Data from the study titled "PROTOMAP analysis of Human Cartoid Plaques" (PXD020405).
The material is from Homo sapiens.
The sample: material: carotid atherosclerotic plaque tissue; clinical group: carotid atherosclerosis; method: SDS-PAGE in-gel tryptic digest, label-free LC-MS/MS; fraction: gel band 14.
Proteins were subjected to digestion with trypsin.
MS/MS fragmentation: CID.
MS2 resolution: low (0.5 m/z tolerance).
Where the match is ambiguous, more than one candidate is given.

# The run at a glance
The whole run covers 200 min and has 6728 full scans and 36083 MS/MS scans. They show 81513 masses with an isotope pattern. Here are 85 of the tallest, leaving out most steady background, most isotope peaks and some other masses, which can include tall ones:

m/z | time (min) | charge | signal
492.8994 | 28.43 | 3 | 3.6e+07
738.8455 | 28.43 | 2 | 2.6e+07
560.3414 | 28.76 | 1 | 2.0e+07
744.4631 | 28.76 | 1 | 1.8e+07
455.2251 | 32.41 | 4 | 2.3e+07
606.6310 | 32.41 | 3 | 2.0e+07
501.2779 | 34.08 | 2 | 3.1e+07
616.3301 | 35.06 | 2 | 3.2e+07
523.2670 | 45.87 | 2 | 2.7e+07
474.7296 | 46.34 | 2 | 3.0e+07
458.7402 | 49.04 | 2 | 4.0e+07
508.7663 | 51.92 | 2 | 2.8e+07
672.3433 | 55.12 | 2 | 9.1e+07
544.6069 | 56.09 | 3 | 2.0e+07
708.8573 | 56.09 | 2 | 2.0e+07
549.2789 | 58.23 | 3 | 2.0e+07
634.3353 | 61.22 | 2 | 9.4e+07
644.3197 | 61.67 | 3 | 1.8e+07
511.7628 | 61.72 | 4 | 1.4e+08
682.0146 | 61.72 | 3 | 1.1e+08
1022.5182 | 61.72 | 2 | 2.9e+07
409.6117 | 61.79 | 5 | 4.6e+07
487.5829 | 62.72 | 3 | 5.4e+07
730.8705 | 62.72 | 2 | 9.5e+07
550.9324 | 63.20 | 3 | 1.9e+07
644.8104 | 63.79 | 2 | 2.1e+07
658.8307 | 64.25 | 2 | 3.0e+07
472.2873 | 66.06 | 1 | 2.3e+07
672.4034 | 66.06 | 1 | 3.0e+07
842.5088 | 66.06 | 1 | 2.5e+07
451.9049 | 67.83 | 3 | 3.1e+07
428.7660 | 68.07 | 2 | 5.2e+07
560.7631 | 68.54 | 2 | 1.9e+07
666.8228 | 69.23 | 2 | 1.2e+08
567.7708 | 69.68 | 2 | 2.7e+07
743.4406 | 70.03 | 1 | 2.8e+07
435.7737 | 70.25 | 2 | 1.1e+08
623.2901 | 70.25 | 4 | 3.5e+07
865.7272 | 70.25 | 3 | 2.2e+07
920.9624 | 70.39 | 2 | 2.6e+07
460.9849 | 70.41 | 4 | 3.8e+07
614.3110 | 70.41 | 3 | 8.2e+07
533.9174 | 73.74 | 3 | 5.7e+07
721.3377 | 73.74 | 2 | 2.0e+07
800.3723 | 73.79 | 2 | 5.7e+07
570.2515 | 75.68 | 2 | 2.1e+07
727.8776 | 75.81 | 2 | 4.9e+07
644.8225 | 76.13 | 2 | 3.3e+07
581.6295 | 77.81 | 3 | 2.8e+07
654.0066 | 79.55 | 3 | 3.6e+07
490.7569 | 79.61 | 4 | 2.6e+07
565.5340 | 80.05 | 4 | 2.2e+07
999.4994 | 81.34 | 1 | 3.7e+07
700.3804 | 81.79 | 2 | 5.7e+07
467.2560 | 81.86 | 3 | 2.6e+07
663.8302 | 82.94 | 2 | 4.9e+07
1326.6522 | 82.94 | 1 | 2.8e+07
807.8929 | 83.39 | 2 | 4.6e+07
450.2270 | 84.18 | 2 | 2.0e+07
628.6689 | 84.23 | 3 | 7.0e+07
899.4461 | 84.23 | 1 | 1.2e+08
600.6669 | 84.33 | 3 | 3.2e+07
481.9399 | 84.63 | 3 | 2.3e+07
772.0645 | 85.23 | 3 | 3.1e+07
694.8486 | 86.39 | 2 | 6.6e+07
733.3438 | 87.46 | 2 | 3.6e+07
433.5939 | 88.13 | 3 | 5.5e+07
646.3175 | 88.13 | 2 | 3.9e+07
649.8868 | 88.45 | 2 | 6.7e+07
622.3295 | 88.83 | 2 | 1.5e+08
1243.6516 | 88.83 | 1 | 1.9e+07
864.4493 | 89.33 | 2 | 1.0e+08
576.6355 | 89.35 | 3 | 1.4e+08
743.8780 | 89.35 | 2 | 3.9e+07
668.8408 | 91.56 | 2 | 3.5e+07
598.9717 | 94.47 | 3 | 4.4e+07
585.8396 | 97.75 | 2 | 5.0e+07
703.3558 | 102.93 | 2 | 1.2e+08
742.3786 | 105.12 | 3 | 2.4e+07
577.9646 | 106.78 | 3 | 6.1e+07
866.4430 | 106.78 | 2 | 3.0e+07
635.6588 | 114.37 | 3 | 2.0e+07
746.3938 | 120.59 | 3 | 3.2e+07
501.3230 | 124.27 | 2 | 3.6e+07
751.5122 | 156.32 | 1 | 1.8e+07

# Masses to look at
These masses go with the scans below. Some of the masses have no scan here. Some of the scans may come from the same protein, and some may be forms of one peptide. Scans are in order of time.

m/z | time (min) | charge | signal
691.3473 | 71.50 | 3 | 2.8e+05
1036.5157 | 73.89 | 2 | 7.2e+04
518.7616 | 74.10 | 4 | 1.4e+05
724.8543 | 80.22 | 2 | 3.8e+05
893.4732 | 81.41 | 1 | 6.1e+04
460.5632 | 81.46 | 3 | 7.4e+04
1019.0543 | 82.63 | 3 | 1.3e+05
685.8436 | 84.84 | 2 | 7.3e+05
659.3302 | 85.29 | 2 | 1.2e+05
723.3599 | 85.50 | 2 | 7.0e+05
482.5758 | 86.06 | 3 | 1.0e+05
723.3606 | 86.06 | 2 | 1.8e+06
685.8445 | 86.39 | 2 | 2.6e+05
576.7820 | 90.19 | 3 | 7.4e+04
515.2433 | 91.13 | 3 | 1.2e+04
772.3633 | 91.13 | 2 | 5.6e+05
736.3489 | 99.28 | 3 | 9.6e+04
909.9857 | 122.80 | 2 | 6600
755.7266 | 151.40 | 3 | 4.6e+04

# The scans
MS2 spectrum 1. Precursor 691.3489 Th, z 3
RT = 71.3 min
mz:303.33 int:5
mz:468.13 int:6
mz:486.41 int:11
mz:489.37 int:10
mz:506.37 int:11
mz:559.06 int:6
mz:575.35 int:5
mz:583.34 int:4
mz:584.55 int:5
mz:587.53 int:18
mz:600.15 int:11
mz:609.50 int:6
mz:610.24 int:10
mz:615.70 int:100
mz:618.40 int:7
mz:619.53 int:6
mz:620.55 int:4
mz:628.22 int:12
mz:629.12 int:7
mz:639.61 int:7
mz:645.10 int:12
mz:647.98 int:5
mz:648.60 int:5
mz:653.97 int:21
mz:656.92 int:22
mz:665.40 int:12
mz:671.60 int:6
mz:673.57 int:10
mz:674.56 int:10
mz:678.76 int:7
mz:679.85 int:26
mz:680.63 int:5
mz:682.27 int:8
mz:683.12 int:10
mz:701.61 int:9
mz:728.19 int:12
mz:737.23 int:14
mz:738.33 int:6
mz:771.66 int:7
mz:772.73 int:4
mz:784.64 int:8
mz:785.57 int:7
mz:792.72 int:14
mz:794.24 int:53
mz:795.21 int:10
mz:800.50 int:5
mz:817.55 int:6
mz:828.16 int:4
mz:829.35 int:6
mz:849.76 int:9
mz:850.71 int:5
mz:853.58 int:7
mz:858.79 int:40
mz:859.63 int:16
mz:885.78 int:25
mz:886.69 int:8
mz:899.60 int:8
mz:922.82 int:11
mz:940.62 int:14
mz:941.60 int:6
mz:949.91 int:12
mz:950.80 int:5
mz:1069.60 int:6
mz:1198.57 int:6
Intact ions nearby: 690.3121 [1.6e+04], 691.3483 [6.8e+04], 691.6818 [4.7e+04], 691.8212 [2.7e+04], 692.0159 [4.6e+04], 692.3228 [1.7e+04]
Likeliest peptide: LDKENALDRAEQAEAE[+14.0157]QK (more likely than not)
Matched peaks:
m/z 486.41: b4
m/z 489.37: y4
m/z 583.34: b5-NH3
m/z 587.53: y10 2+
m/z 615.70: y16 3+
m/z 618.40: y5
m/z 628.22: b11 2+
m/z 645.10: y11 2+
m/z 653.97: y17 3+
m/z 701.61: y12 2+
m/z 728.19: b13 2+ or y13-H2O 2+
m/z 737.23: y13 2+
m/z 784.64: b7
m/z 792.72: b14 2+
m/z 794.24: y14 2+
m/z 800.50: y7-NH3
m/z 817.55: y7
m/z 828.16: b15 2+
m/z 858.79: y15 2+
m/z 922.82: y16 2+

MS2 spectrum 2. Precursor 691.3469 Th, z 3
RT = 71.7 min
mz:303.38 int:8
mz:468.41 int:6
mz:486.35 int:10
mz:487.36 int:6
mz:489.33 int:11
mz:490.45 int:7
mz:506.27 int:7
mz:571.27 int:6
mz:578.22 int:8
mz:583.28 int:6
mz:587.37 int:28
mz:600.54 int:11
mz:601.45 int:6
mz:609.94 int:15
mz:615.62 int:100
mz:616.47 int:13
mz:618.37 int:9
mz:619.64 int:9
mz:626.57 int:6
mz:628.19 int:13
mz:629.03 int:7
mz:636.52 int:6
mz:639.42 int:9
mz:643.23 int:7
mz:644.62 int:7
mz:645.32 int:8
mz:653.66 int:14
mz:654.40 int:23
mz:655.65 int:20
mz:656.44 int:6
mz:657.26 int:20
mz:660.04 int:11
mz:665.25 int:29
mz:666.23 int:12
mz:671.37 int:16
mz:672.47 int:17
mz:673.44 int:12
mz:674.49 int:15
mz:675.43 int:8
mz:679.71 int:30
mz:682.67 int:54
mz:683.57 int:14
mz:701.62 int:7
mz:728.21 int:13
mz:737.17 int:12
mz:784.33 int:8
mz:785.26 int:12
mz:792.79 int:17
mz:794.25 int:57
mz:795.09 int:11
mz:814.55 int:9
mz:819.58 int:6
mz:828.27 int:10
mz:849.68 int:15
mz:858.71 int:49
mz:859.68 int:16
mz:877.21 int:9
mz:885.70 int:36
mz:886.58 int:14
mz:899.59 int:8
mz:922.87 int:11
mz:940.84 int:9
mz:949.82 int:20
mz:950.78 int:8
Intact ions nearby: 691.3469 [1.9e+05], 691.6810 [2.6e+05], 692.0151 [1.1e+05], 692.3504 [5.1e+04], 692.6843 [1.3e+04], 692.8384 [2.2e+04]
Likeliest peptide: LDKENALDRAEQAEAE[+14.0157]QK (more likely than not)
Matched peaks:
m/z 486.35: b4
m/z 489.33: y4
m/z 583.28: b5-NH3
m/z 587.37: y10 2+
m/z 615.62: y16 3+
m/z 618.37: y5
m/z 628.19: b11 2+
m/z 671.37: b6
m/z 701.62: y12 2+
m/z 737.17: y13 2+
m/z 784.33: b7
m/z 792.79: b14 2+
m/z 794.25: y14 2+
m/z 828.27: b15 2+
m/z 858.71: y15 2+
m/z 899.59: b16 2+ or b8

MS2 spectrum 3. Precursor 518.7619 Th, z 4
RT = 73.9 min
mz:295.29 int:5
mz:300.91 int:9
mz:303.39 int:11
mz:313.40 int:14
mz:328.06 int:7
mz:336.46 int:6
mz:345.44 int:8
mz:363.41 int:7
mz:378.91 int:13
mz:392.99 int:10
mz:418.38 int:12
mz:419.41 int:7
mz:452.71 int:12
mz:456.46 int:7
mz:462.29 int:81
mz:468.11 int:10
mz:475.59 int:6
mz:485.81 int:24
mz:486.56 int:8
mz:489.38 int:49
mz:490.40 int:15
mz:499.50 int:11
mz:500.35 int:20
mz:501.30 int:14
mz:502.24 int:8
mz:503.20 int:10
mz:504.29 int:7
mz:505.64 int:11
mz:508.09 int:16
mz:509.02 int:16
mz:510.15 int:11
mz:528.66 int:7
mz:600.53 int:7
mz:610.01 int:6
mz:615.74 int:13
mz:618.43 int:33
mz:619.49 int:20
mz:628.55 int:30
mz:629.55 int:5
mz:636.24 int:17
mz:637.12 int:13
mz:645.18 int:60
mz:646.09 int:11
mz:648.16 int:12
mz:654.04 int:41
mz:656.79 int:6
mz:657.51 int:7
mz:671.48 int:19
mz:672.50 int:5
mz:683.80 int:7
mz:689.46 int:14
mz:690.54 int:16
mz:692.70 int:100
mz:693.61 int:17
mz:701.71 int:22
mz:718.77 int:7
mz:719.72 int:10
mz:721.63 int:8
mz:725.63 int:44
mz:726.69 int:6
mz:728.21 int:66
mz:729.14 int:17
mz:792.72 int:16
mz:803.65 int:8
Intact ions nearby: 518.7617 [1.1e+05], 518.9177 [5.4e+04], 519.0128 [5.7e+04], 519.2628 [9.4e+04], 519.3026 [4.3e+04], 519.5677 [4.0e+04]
Likeliest peptide: LDKENALDRAEQAEAE[+14.0157]QK (more likely than not)
Matched peaks:
m/z 345.44: y6 2+
m/z 392.99: b7 2+
m/z 418.38: y3
m/z 489.38: y4
m/z 490.40: y4 isotope
m/z 618.43: y5
m/z 628.55: b11 2+
m/z 645.18: y11 2+
m/z 654.04: y17 3+
m/z 671.48: b6
m/z 689.46: y6
m/z 692.70: b12 2+
m/z 701.71: y12 2+
m/z 728.21: b13 2+
m/z 792.72: b14 2+

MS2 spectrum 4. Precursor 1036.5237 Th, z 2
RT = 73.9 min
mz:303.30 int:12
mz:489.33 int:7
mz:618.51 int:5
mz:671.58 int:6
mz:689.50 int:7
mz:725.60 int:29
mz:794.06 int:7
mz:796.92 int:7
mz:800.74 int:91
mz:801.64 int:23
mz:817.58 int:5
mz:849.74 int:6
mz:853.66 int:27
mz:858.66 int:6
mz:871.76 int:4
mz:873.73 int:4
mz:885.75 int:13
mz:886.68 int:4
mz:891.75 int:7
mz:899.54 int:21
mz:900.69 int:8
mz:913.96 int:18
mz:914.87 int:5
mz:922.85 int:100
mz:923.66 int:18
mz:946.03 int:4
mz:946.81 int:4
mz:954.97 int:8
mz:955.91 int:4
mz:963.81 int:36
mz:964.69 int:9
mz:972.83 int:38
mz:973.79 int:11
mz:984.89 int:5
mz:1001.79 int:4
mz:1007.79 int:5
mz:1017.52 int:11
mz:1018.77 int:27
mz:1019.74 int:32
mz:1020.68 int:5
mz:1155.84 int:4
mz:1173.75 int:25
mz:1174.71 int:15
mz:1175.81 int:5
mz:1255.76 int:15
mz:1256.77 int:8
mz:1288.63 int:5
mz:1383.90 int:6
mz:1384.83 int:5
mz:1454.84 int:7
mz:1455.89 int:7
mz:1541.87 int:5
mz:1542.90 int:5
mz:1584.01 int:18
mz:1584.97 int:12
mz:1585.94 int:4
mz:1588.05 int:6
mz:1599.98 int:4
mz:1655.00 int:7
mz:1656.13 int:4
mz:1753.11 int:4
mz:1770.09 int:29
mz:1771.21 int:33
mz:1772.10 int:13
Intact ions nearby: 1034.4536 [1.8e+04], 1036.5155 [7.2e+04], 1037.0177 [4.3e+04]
Likeliest peptide: LDKENALDRAEQAEAE[+14.0157]QK (highly likely)
Matched peaks:
m/z 489.33: y4
m/z 618.51: y5
m/z 689.50: y6
m/z 794.06: y14 2+
m/z 817.58: y7
m/z 858.66: y15 2+
m/z 899.54: b8
m/z 900.69: b8 isotope
m/z 922.85: y16 2+
m/z 963.81: b17 2+
m/z 1017.52: y9
m/z 1155.84: y10-H2O
m/z 1173.75: y10
m/z 1174.71: y10 isotope
m/z 1255.76: b11
m/z 1256.77: b11 isotope
m/z 1288.63: y11
m/z 1455.89: y13-NH3
m/z 1584.01: b14
m/z 1584.97: b14 isotope
m/z 1655.00: b15
m/z 1656.13: b15 isotope
m/z 1770.09: a16

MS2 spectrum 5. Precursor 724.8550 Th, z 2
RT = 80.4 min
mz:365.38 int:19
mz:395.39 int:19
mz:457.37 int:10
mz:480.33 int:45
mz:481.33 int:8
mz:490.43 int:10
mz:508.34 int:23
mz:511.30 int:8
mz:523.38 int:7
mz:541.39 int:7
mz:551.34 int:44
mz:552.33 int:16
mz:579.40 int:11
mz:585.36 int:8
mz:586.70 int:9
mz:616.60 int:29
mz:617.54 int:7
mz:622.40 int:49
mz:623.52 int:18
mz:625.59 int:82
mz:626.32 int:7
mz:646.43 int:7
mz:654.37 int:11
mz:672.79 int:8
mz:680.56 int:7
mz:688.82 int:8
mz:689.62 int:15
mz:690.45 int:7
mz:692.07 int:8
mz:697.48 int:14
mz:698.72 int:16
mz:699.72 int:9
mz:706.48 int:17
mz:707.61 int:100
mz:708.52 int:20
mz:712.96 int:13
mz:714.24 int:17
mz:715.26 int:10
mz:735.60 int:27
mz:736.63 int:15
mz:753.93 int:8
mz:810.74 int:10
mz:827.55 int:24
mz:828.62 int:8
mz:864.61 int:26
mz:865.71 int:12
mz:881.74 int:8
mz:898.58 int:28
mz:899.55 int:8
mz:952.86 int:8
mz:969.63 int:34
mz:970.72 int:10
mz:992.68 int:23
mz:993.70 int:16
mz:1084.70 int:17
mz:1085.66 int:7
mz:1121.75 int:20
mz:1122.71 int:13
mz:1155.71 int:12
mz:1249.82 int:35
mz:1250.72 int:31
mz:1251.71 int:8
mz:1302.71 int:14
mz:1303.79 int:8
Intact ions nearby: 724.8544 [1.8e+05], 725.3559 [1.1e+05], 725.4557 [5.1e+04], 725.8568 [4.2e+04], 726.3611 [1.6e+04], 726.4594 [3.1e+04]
Likeliest peptide: AQQEQELAADAFK (almost certain)
Matched peaks:
m/z 365.38: y3
m/z 457.37: b4
m/z 480.33: y4
m/z 481.33: y4 isotope
m/z 551.34: y5
m/z 552.33: y5 isotope
m/z 585.36: b5
m/z 622.40: y6
m/z 623.52: y6 isotope
m/z 625.59: y11 2+
m/z 680.56: y12-H2O 2+
m/z 689.62: y12 2+
m/z 697.48: b6-NH3
m/z 735.60: y7
m/z 736.63: y7 isotope
m/z 827.55: b7
m/z 828.62: b7 isotope
m/z 864.61: y8
m/z 865.71: y8 isotope
m/z 898.58: b8
m/z 899.55: b8 isotope
m/z 969.63: b9
m/z 970.72: b9 isotope
m/z 992.68: y9
m/z 993.70: y9 isotope
m/z 1084.70: b10
m/z 1085.66: b10 isotope
m/z 1121.75: y10
m/z 1122.71: y10 isotope
m/z 1155.71: b11
m/z 1249.82: y11
m/z 1250.72: y11 isotope
m/z 1302.71: b12
m/z 1303.79: b12 isotope

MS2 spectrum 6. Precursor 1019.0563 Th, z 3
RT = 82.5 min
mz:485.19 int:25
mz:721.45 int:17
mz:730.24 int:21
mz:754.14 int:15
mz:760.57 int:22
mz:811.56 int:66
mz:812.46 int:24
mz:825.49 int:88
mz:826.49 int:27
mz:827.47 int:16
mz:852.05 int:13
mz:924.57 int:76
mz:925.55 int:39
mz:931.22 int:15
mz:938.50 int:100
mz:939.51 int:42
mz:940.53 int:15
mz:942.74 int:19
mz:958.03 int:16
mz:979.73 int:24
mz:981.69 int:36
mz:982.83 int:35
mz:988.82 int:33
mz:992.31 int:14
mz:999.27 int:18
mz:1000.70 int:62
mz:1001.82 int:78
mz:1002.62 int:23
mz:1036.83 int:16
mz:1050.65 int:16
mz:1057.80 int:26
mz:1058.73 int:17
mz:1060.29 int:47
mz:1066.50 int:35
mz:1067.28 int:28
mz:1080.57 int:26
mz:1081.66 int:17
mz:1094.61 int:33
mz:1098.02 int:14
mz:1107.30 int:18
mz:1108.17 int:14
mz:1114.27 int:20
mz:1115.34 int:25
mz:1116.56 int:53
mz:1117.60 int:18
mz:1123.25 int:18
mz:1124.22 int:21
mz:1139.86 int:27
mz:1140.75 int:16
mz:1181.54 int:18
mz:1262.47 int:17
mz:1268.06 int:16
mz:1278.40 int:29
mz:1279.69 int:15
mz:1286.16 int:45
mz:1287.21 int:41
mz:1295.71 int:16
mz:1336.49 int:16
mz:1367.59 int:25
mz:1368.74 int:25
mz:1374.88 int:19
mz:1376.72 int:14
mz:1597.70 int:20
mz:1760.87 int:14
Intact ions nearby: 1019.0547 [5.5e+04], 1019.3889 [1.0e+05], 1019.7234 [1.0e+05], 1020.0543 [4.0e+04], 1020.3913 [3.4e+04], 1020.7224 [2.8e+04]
Likeliest peptide: none found

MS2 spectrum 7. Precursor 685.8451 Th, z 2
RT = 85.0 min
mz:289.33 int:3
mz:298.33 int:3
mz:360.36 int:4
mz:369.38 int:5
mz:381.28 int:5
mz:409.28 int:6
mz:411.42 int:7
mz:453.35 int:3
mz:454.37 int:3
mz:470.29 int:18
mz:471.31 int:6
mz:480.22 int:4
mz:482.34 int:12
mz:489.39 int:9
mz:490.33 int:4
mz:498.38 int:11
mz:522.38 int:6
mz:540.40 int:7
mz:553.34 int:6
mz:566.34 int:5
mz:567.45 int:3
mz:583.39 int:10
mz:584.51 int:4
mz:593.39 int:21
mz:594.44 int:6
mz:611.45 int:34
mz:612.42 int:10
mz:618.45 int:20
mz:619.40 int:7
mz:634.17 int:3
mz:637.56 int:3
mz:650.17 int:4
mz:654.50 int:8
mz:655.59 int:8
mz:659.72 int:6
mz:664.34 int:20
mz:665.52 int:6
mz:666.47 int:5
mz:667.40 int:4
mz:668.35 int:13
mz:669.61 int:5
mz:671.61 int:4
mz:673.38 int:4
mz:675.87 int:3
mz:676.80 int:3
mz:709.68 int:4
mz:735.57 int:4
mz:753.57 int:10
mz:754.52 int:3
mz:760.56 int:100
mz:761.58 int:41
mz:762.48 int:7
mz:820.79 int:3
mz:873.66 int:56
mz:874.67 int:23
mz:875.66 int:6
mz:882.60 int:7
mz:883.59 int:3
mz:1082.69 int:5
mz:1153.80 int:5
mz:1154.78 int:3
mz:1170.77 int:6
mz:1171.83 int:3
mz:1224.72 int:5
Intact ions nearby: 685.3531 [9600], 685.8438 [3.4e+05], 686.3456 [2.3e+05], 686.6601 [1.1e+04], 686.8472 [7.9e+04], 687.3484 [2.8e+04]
Likeliest peptide: no reliable match

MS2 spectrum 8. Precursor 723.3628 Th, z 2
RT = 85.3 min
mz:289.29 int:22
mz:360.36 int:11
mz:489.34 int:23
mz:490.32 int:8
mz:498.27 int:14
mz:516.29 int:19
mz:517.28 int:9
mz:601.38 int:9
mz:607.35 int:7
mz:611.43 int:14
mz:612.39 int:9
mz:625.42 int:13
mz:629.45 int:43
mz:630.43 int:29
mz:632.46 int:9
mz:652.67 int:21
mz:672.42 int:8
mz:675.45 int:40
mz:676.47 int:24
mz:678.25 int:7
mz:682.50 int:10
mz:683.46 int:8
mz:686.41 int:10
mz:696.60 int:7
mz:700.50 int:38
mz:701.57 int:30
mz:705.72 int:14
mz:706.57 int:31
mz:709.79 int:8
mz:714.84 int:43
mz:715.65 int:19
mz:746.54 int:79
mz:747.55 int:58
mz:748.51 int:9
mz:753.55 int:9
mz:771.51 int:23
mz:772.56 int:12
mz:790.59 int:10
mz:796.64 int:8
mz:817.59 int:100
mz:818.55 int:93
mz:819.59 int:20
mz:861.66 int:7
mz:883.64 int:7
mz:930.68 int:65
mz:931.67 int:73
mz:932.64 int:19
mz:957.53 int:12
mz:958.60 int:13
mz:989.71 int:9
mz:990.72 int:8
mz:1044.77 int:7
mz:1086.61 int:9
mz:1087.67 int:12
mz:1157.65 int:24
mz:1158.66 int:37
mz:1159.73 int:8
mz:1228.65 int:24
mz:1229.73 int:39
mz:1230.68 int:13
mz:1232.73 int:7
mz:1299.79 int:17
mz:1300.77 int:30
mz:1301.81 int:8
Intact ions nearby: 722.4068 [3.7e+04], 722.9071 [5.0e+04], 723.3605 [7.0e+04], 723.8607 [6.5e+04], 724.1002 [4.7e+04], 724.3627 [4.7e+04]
Likeliest peptide: AEDSLLAAE[+57.0215]EAAAK (highly likely)
Matched peaks:
m/z 289.29: y3
m/z 360.36: y4
m/z 489.34: y5
m/z 490.32: y5 isotope
m/z 498.27: b5-H2O
m/z 516.29: b5
m/z 601.38: a6
m/z 611.43: b6-H2O
m/z 629.45: b6
m/z 672.42: a7
m/z 675.45: y6
m/z 682.50: b7-H2O
m/z 700.50: b7
m/z 714.84: prec-H2O 2+
m/z 746.54: y7
m/z 753.55: b8-H2O
m/z 771.51: b8
m/z 772.56: b8 isotope
m/z 817.59: y8
m/z 930.68: y9
m/z 957.53: b9
m/z 1086.61: b10
m/z 1157.65: b11
m/z 1228.65: b12
m/z 1299.79: b13

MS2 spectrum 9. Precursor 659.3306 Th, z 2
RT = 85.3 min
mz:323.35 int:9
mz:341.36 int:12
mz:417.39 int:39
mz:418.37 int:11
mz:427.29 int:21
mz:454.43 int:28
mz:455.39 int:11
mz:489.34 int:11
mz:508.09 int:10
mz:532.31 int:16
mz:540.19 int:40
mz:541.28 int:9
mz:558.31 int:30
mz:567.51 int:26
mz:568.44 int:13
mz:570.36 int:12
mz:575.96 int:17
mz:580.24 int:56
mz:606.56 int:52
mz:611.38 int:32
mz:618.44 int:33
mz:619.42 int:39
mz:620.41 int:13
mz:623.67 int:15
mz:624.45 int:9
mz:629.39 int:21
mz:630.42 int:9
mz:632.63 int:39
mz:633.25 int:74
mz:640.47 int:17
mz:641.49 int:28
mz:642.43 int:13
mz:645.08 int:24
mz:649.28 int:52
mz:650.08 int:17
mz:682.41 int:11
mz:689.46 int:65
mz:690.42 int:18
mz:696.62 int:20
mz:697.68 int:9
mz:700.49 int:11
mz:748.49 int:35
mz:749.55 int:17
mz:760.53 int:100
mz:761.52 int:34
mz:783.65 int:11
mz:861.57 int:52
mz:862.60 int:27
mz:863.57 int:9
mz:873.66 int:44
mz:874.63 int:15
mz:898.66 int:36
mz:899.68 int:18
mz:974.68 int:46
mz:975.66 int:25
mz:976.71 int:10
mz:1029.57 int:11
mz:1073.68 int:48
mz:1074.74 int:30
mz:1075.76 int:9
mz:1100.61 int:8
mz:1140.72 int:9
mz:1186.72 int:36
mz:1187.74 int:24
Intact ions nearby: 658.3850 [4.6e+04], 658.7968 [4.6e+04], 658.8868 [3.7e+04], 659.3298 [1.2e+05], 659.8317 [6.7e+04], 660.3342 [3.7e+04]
Compared with scan 8, the neutral mass is about 128.06 Da lighter. Shared peaks include scan 8's y5. Moved by the same mass: scan 8's b11 to 1029.57 (b10 here), b12 to 1100.61 (b11 here), y7 to 618.44 (y6 here), y8 to 689.46 (y7 here).
Likeliest peptide: EDSLLAAEEAAAK (almost certain)
Matched peaks:
m/z 427.29: b4-H2O
m/z 489.34: y5
m/z 558.31: b5
m/z 611.38: b6-H2O
m/z 618.44: y6
m/z 629.39: b6
m/z 630.42: b6 isotope
m/z 682.41: b7-H2O
m/z 689.46: y7
m/z 690.42: y7 isotope
m/z 700.49: b7
m/z 760.53: y8
m/z 761.52: y8 isotope
m/z 873.66: y9
m/z 874.63: y9 isotope
m/z 1029.57: b10
m/z 1073.68: y11
m/z 1074.74: y11 isotope
m/z 1100.61: b11

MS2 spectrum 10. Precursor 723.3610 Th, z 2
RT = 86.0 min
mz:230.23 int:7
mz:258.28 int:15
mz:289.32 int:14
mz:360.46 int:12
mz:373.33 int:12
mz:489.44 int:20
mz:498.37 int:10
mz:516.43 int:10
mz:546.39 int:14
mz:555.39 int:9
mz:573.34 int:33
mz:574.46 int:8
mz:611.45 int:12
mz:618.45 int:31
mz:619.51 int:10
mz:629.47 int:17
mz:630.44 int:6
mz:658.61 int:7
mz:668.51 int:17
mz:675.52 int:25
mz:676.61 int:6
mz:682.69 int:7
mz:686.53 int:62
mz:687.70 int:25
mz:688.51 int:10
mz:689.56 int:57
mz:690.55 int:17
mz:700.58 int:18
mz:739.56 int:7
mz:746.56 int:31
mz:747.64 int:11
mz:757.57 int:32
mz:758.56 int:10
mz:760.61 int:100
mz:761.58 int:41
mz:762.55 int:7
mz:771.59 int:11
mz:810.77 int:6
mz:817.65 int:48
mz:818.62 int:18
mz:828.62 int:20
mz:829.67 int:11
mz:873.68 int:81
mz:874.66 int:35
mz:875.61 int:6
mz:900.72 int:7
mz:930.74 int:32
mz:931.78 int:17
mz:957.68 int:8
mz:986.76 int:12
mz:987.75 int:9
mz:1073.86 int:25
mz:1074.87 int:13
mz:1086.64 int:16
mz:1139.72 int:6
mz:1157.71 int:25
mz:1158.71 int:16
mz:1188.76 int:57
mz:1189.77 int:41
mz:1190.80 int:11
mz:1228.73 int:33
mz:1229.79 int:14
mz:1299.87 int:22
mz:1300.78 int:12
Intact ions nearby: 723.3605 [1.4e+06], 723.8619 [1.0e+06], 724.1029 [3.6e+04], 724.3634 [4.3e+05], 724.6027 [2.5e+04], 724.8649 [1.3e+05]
The same precursor as scan 8. A modification may sit on another residue here, which would move the fragments between the two sites. Shared peaks include scan 8's b9, b10, b11, b12, b13, y3, y4 and y5.
Likeliest peptide: AE[+57.0215]DSLLAAEEAAAK (about even) or [+57.0215]-AEDSLLAAEEAAAK (less likely)
The doubt is over which residue is modified.
Matched peaks under the best match:
m/z 230.23: a2
m/z 258.28: b2
m/z 289.32: y3
m/z 360.46: y4
m/z 373.33: b3
m/z 489.44: y5
m/z 555.39: b5-H2O
m/z 573.34: b5
m/z 574.46: b5 isotope
m/z 618.45: y6
m/z 619.51: y6 isotope
m/z 658.61: a6
m/z 668.51: b6-H2O
m/z 686.53: b6
m/z 687.70: b6 isotope
m/z 689.56: y7
m/z 690.55: y7 isotope
m/z 739.56: b7-H2O
m/z 757.57: b7
m/z 758.56: b7 isotope
m/z 760.61: y8
m/z 761.58: y8 isotope
m/z 810.77: b8-H2O
m/z 828.62: b8
m/z 829.67: b8 isotope
m/z 873.68: y9
m/z 874.66: y9 isotope
m/z 957.68: b9
m/z 986.76: y10
m/z 987.75: y10 isotope
m/z 1073.86: y11
m/z 1074.87: y11 isotope
m/z 1086.64: b10
m/z 1139.72: b11-H2O
m/z 1157.71: b11
m/z 1158.71: b11 isotope
m/z 1188.76: y12
m/z 1189.77: y12 isotope
m/z 1228.73: b12
m/z 1229.79: b12 isotope
m/z 1299.87: b13
m/z 1300.78: b13 isotope

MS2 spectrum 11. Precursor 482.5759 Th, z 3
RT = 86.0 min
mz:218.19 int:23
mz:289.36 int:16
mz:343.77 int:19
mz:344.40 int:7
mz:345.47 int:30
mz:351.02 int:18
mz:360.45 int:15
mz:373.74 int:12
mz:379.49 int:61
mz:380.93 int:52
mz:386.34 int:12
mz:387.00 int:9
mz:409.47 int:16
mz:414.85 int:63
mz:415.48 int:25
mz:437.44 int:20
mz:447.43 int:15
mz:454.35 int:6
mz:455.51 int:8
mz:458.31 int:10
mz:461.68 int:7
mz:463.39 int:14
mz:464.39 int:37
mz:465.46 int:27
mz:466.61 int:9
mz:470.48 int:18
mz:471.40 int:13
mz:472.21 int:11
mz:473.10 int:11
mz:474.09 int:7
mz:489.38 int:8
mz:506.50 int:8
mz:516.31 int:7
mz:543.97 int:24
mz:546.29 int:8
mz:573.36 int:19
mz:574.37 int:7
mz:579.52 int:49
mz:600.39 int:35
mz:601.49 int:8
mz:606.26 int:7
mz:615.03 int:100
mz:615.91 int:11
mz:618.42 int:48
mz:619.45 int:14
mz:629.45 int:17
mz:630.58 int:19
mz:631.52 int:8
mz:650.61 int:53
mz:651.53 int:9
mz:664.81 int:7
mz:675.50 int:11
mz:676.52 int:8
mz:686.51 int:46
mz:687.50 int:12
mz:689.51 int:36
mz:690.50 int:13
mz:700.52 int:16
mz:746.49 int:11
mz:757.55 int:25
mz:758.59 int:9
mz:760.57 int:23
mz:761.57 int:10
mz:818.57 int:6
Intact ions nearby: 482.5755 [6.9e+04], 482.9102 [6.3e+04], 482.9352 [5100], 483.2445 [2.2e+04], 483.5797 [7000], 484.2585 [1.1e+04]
Likeliest peptide: AED[+57.0215]SLLAAEEAAAK (less likely) or AE[+57.0215]DSLLAAEEAAAK (less likely) or [+57.0215]-AEDSLLAAEEAAAK (less likely)
The doubt is over which residue is modified.
Matched peaks under the best match:
m/z 218.19: y2
m/z 289.36: y3
m/z 345.47: y7 2+
m/z 360.45: y4
m/z 379.49: b7 2+
m/z 380.93: y8 2+
m/z 414.85: b8 2+
m/z 437.44: y9 2+
m/z 470.48: b9-H2O 2+
m/z 489.38: y5
m/z 543.97: b10 2+
m/z 573.36: b5
m/z 574.37: b5 isotope
m/z 579.52: b11 2+
m/z 615.03: b12 2+
m/z 618.42: y6
m/z 619.45: y6 isotope
m/z 650.61: b13 2+
m/z 686.51: b6
m/z 687.50: b6 isotope
m/z 689.51: y7
m/z 690.50: y7 isotope
m/z 757.55: b7
m/z 758.59: b7 isotope
m/z 760.57: y8
m/z 761.57: y8 isotope

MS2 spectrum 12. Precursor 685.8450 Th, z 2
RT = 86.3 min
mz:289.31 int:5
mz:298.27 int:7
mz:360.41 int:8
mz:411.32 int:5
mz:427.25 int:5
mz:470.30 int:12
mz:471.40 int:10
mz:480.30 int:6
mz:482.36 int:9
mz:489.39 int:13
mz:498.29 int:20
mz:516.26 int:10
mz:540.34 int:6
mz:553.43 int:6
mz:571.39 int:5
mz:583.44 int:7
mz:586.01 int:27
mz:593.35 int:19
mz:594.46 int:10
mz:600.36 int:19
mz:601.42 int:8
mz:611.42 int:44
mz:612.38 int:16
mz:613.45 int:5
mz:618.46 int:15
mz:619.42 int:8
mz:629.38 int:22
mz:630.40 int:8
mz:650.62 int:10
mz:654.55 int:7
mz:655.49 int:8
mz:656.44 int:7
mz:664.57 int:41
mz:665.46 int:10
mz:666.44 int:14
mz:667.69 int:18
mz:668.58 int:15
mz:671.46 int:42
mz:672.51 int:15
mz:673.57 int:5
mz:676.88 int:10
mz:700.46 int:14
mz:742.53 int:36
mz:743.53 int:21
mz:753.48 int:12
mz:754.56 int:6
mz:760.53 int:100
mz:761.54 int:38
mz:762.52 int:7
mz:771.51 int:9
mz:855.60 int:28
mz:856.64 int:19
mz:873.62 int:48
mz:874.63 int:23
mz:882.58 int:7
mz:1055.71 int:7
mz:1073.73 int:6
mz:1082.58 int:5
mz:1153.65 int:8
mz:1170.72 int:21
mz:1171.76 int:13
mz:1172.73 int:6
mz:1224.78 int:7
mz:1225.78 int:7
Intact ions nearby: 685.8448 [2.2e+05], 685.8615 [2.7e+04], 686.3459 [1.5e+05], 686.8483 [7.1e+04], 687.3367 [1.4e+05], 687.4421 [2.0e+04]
Likeliest peptide: AED[-18.0106]SLLAAEEAAAK (less likely) or AEDSLLAAE[-18.0106]EAAAK (less likely) or AEDS[-18.0106]LLAAEEAAAK (less likely)
The doubt is over which residue is modified.
Matched peaks under the best match:
m/z 289.31: y3
m/z 298.27: b3
m/z 360.41: y4
m/z 470.30: a5
m/z 480.30: b5-H2O
m/z 489.39: y5
m/z 498.29: b5
m/z 583.44: a6
m/z 586.01: y12 2+
m/z 593.35: b6-H2O
m/z 600.36: y6-H2O
m/z 611.42: b6
m/z 612.38: b6 isotope
m/z 618.46: y6
m/z 619.42: y6 isotope
m/z 650.62: y13 2+
m/z 654.55: a7
m/z 671.46: y7-H2O
m/z 672.51: y7-H2O isotope
m/z 676.88: prec-H2O 2+
m/z 742.53: y8-H2O
m/z 743.53: y8-H2O isotope
m/z 753.48: b8
m/z 754.56: b8 isotope
m/z 760.53: y8
m/z 761.54: y8 isotope
m/z 855.60: y9-H2O
m/z 856.64: y9-H2O isotope
m/z 873.62: y9
m/z 874.63: y9 isotope
m/z 882.58: b9
m/z 1055.71: y11-H2O
m/z 1073.73: y11
m/z 1082.58: b11
m/z 1170.72: y12
m/z 1171.76: y12 isotope
m/z 1224.78: b13

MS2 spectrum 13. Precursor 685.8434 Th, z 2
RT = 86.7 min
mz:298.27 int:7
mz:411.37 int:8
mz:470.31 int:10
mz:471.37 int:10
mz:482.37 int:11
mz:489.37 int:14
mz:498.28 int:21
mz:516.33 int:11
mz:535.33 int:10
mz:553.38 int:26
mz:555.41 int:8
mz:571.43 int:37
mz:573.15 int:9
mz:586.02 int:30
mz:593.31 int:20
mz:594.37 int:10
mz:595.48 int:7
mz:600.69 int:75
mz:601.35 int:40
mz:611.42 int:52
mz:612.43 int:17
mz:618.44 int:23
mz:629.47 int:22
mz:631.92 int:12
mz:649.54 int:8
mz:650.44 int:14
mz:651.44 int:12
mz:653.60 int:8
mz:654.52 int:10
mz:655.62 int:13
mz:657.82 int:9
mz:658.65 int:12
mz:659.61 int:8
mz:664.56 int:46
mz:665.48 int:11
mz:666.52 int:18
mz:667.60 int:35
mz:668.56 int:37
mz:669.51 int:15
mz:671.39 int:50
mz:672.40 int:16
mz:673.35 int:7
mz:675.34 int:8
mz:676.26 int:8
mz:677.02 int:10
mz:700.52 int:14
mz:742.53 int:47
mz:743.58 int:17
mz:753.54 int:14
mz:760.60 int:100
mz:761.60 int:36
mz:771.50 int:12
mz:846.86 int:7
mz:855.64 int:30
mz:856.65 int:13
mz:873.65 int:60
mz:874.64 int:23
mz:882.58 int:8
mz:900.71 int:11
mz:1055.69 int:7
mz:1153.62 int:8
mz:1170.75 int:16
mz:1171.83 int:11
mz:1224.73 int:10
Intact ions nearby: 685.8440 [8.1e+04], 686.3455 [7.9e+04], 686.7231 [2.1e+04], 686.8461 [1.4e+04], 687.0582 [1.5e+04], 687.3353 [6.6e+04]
Likeliest peptide: AEDSLLAAE[-18.0106]EAAAK (about even) or AED[-18.0106]SLLAAEEAAAK (less likely) or AEDS[-18.0106]LLAAEEAAAK (less likely) or AEDSLLAAEE[-18.0106]AAAK (less likely)
The doubt is over which residue is modified.
Matched peaks under the best match:
m/z 298.27: b3-H2O
m/z 489.37: y5
m/z 498.28: b5-H2O
m/z 516.33: b5
m/z 586.02: y12 2+
m/z 611.42: b6-H2O
m/z 612.43: b6-H2O isotope
m/z 629.47: b6
m/z 650.44: y13 2+
m/z 653.60: y7-H2O
m/z 671.39: y7
m/z 672.40: y7 isotope
m/z 677.02: prec-H2O 2+
m/z 700.52: b7
m/z 742.53: y8
m/z 743.58: y8 isotope
m/z 753.54: b8-H2O
m/z 771.50: b8
m/z 855.64: y9
m/z 856.65: y9 isotope
m/z 882.58: b9
m/z 1055.69: y11
m/z 1153.62: b12
m/z 1170.75: y12
m/z 1171.83: y12 isotope
m/z 1224.73: b13

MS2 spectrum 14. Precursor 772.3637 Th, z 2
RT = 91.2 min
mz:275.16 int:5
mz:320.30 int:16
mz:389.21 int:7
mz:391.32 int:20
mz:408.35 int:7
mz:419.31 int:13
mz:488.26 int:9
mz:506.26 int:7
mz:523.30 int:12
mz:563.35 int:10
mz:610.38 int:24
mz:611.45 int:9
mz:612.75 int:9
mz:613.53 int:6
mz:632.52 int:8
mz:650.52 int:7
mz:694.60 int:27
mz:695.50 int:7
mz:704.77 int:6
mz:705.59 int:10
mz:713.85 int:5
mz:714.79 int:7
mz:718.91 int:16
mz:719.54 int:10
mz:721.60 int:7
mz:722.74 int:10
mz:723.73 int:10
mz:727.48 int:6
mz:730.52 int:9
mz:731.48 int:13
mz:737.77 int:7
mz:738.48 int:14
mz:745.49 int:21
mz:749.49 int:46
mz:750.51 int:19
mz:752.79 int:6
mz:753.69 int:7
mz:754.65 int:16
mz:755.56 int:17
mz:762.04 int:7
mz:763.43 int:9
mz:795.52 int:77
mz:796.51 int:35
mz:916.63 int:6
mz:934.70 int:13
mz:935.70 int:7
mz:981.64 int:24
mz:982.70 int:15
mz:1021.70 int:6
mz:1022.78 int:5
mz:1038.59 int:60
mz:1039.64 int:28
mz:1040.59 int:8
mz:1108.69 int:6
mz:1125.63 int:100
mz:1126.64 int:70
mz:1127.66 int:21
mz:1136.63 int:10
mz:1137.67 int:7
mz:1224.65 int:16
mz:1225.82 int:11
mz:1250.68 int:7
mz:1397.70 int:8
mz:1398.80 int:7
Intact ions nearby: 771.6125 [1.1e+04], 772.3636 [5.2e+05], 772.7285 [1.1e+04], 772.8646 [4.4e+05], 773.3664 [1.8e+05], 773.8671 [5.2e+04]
Likeliest peptide: VGYVSGWGQSDNFK (almost certain)
Matched peaks:
m/z 320.30: b3
m/z 391.32: a4 or y3-NH3
m/z 408.35: y3
m/z 419.31: b4
m/z 488.26: b5-H2O
m/z 523.30: y4
m/z 563.35: b6 or y10 2+
m/z 610.38: y5
m/z 611.45: y5 isotope
m/z 694.60: y12 2+
m/z 731.48: b7-H2O
m/z 738.48: y6
m/z 749.49: b7
m/z 750.51: b7 isotope
m/z 763.43: prec-H2O 2+
m/z 795.52: y7
m/z 796.51: y7 isotope
m/z 916.63: b9-H2O
m/z 934.70: b9
m/z 935.70: b9 isotope
m/z 981.64: y8
m/z 982.70: y8 isotope
m/z 1038.59: y9
m/z 1039.64: y9 isotope
m/z 1125.63: y10
m/z 1126.64: y10 isotope
m/z 1136.63: b11
m/z 1137.67: b11 isotope
m/z 1224.65: y11
m/z 1225.82: y11 isotope
m/z 1250.68: b12
m/z 1397.70: b13
m/z 1398.80: b13 isotope

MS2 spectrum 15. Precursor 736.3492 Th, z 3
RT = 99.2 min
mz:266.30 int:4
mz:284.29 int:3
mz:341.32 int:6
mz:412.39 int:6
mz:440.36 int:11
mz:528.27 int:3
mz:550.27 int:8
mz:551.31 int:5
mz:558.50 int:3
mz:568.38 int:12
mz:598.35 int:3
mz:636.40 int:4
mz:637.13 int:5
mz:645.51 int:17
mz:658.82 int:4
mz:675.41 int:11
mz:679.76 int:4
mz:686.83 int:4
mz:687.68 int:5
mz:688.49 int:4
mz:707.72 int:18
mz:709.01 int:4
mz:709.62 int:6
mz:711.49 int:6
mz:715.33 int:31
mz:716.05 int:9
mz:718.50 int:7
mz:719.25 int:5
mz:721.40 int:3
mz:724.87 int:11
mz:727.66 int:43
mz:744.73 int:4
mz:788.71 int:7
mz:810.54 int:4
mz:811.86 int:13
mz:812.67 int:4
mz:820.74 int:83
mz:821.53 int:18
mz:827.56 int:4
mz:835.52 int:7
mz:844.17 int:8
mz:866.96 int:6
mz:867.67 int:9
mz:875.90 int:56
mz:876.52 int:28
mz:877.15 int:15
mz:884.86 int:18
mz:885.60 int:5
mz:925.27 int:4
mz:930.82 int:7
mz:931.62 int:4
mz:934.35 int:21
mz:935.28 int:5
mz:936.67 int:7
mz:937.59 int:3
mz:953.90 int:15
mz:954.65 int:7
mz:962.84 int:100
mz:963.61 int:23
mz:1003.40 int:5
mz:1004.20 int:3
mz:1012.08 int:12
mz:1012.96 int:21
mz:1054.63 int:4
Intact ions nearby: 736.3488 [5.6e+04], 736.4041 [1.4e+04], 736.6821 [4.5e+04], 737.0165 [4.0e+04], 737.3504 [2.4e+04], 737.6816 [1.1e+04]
Likeliest peptide: SPVGVQPILNEHTFC[+47.9847]VGM[+15.9949]SK (more likely than not)
Matched peaks:
m/z 284.29: b3
m/z 341.32: b4
m/z 440.36: b5
m/z 550.27: b6-H2O
m/z 568.38: b6
m/z 658.82: y11 2+
m/z 675.41: y18 3+
m/z 686.83: b13 2+
m/z 707.72: y19 3+
m/z 715.33: y12 2+
m/z 811.86: y14-NH3 2+ or y14-H2O 2+
m/z 820.74: y14 2+
m/z 876.52: b16-H2O 2+
m/z 884.86: y15 2+
m/z 885.60: b16 2+
m/z 934.35: y16 2+
m/z 953.90: y17-NH3 2+ or y17-H2O 2+
m/z 962.84: y17 2+
m/z 1012.08: y18 2+

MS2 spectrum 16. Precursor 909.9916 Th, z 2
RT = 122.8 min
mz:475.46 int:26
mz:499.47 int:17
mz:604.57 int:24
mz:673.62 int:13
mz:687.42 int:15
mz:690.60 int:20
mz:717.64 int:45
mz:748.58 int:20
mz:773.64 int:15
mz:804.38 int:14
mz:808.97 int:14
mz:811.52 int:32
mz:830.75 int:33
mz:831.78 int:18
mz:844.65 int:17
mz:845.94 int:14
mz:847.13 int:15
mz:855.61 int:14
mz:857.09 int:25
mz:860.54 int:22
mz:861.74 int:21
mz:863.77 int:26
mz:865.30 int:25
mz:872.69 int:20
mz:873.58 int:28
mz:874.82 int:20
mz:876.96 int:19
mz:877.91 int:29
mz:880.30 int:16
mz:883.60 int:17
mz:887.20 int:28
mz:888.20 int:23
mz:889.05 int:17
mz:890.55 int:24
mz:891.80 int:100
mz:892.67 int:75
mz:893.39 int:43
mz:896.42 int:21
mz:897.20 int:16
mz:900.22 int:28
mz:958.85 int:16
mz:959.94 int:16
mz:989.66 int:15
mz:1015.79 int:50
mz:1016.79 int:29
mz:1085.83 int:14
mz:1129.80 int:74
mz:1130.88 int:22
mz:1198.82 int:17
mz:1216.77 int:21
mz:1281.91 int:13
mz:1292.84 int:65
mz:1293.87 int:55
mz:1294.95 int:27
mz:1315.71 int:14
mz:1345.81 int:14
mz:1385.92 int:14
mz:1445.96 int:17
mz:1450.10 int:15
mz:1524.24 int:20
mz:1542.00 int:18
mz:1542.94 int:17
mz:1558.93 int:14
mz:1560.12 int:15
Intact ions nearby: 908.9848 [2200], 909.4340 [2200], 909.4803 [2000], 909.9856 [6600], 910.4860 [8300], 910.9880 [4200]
Likeliest peptide: GLNELYNGQILETIGGK (highly likely)
Matched peaks:
m/z 475.46: y5
m/z 499.47: a5
m/z 604.57: y6
m/z 690.60: b6
m/z 717.64: y7
m/z 830.75: y8
m/z 831.78: y8 isotope
m/z 844.65: b8-NH3
m/z 958.85: y9
m/z 989.66: b9
m/z 1015.79: y10
m/z 1016.79: y10 isotope
m/z 1129.80: y11
m/z 1130.88: y11 isotope
m/z 1198.82: b11-NH3
m/z 1292.84: y12
m/z 1293.87: y12 isotope
m/z 1445.96: b13
m/z 1542.00: b14-NH3
m/z 1542.94: b14-NH3 isotope
m/z 1558.93: b14
m/z 1560.12: b14 isotope

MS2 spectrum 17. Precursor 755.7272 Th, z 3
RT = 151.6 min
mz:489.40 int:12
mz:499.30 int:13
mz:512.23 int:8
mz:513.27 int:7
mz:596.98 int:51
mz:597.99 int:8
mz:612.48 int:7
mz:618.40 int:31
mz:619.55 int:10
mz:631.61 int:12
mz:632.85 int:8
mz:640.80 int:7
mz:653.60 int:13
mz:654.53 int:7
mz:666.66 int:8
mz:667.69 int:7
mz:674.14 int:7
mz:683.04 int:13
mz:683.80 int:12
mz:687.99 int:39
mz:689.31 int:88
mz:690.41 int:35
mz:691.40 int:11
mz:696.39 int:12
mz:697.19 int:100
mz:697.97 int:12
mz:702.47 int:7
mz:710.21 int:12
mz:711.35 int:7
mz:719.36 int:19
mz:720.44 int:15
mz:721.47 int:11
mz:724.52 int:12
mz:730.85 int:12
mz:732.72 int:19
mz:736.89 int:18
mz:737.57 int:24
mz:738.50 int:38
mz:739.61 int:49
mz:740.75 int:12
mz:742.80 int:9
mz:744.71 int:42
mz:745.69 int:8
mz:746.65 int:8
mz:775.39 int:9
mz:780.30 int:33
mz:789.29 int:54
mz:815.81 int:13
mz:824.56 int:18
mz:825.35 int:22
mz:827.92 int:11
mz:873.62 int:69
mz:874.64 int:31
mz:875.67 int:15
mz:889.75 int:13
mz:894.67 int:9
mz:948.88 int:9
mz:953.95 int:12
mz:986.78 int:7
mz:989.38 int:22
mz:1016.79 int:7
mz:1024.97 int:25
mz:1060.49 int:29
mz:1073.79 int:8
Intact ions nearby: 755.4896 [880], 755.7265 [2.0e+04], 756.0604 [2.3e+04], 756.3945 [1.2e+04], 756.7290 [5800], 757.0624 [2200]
Relative to scan 9, this peptide measures about 947.51 Da heavier. The peaks in common include that scan's y5, y6, y7, y9 and y11.
Likeliest peptide: [+27.9949]-VLEELHKAEDSLLAAEEAAAK (more likely than not)
Matched peaks:
m/z 489.40: y5
m/z 499.30: b4
m/z 596.98: b10 2+
m/z 612.48: b5
m/z 618.40: y6
m/z 619.55: y6 isotope
m/z 687.99: b12-H2O 2+
m/z 689.31: y7
m/z 690.41: y7 isotope
m/z 697.19: b12 2+
m/z 744.71: b13-H2O 2+
m/z 789.29: b14 2+
m/z 824.56: b15 2+
m/z 873.62: y9
m/z 874.64: y9 isotope
m/z 986.78: y10
m/z 989.38: b18 2+
m/z 1024.97: b19 2+
m/z 1073.79: y11

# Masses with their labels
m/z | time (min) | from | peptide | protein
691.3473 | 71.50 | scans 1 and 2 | LDKENALDRAEQAEAE[+14.0157]QK (uncertain) | TPM3, if the peptide is right
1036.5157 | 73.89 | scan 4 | LDKENALDRAEQAEAE[+14.0157]QK | TPM3
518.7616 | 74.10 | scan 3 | LDKENALDRAEQAEAE[+14.0157]QK (uncertain) | TPM3, if the peptide is right
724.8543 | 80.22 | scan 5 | AQQEQELAADAFK | PRKCSH
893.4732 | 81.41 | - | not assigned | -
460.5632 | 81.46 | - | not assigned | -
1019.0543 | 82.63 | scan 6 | not assigned | -
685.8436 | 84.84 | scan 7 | not assigned | -
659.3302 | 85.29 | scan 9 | EDSLLAAEEAAAK | TPM1
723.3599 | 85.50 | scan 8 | AEDSLLAAE[+57.0215]EAAAK | TPM1
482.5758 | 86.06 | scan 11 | AED[+57.0215]SLLAAEEAAAK (only a guess) | TPM1, if the peptide is right
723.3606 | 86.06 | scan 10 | AE[+57.0215]DSLLAAEEAAAK (uncertain) | TPM1, if the peptide is right
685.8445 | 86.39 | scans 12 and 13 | AEDSLLAAE[-18.0106]EAAAK (site uncertain) | TPM1
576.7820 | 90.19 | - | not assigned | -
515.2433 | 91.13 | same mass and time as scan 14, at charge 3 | VGYVSGWGQSDNFK | HPR
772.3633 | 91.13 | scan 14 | VGYVSGWGQSDNFK | HPR
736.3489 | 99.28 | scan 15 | SPVGVQPILNEHTFC[+47.9847]VGM[+15.9949]SK (uncertain) | HPR, if the peptide is right
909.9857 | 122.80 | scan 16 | GLNELYNGQILETIGGK | POSTN
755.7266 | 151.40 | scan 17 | [+27.9949]-VLEELHKAEDSLLAAEEAAAK (uncertain) | TPM1, if the peptide is right

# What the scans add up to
- Scans 8, 9, 12 and 13: 2 peptides of Isoform 6 of Tropomyosin alpha-1 chain (TPM1, P09493-6). These scans cover residues 67-80 of its 284 residues. Scans 10, 11 and 17 may belong here too.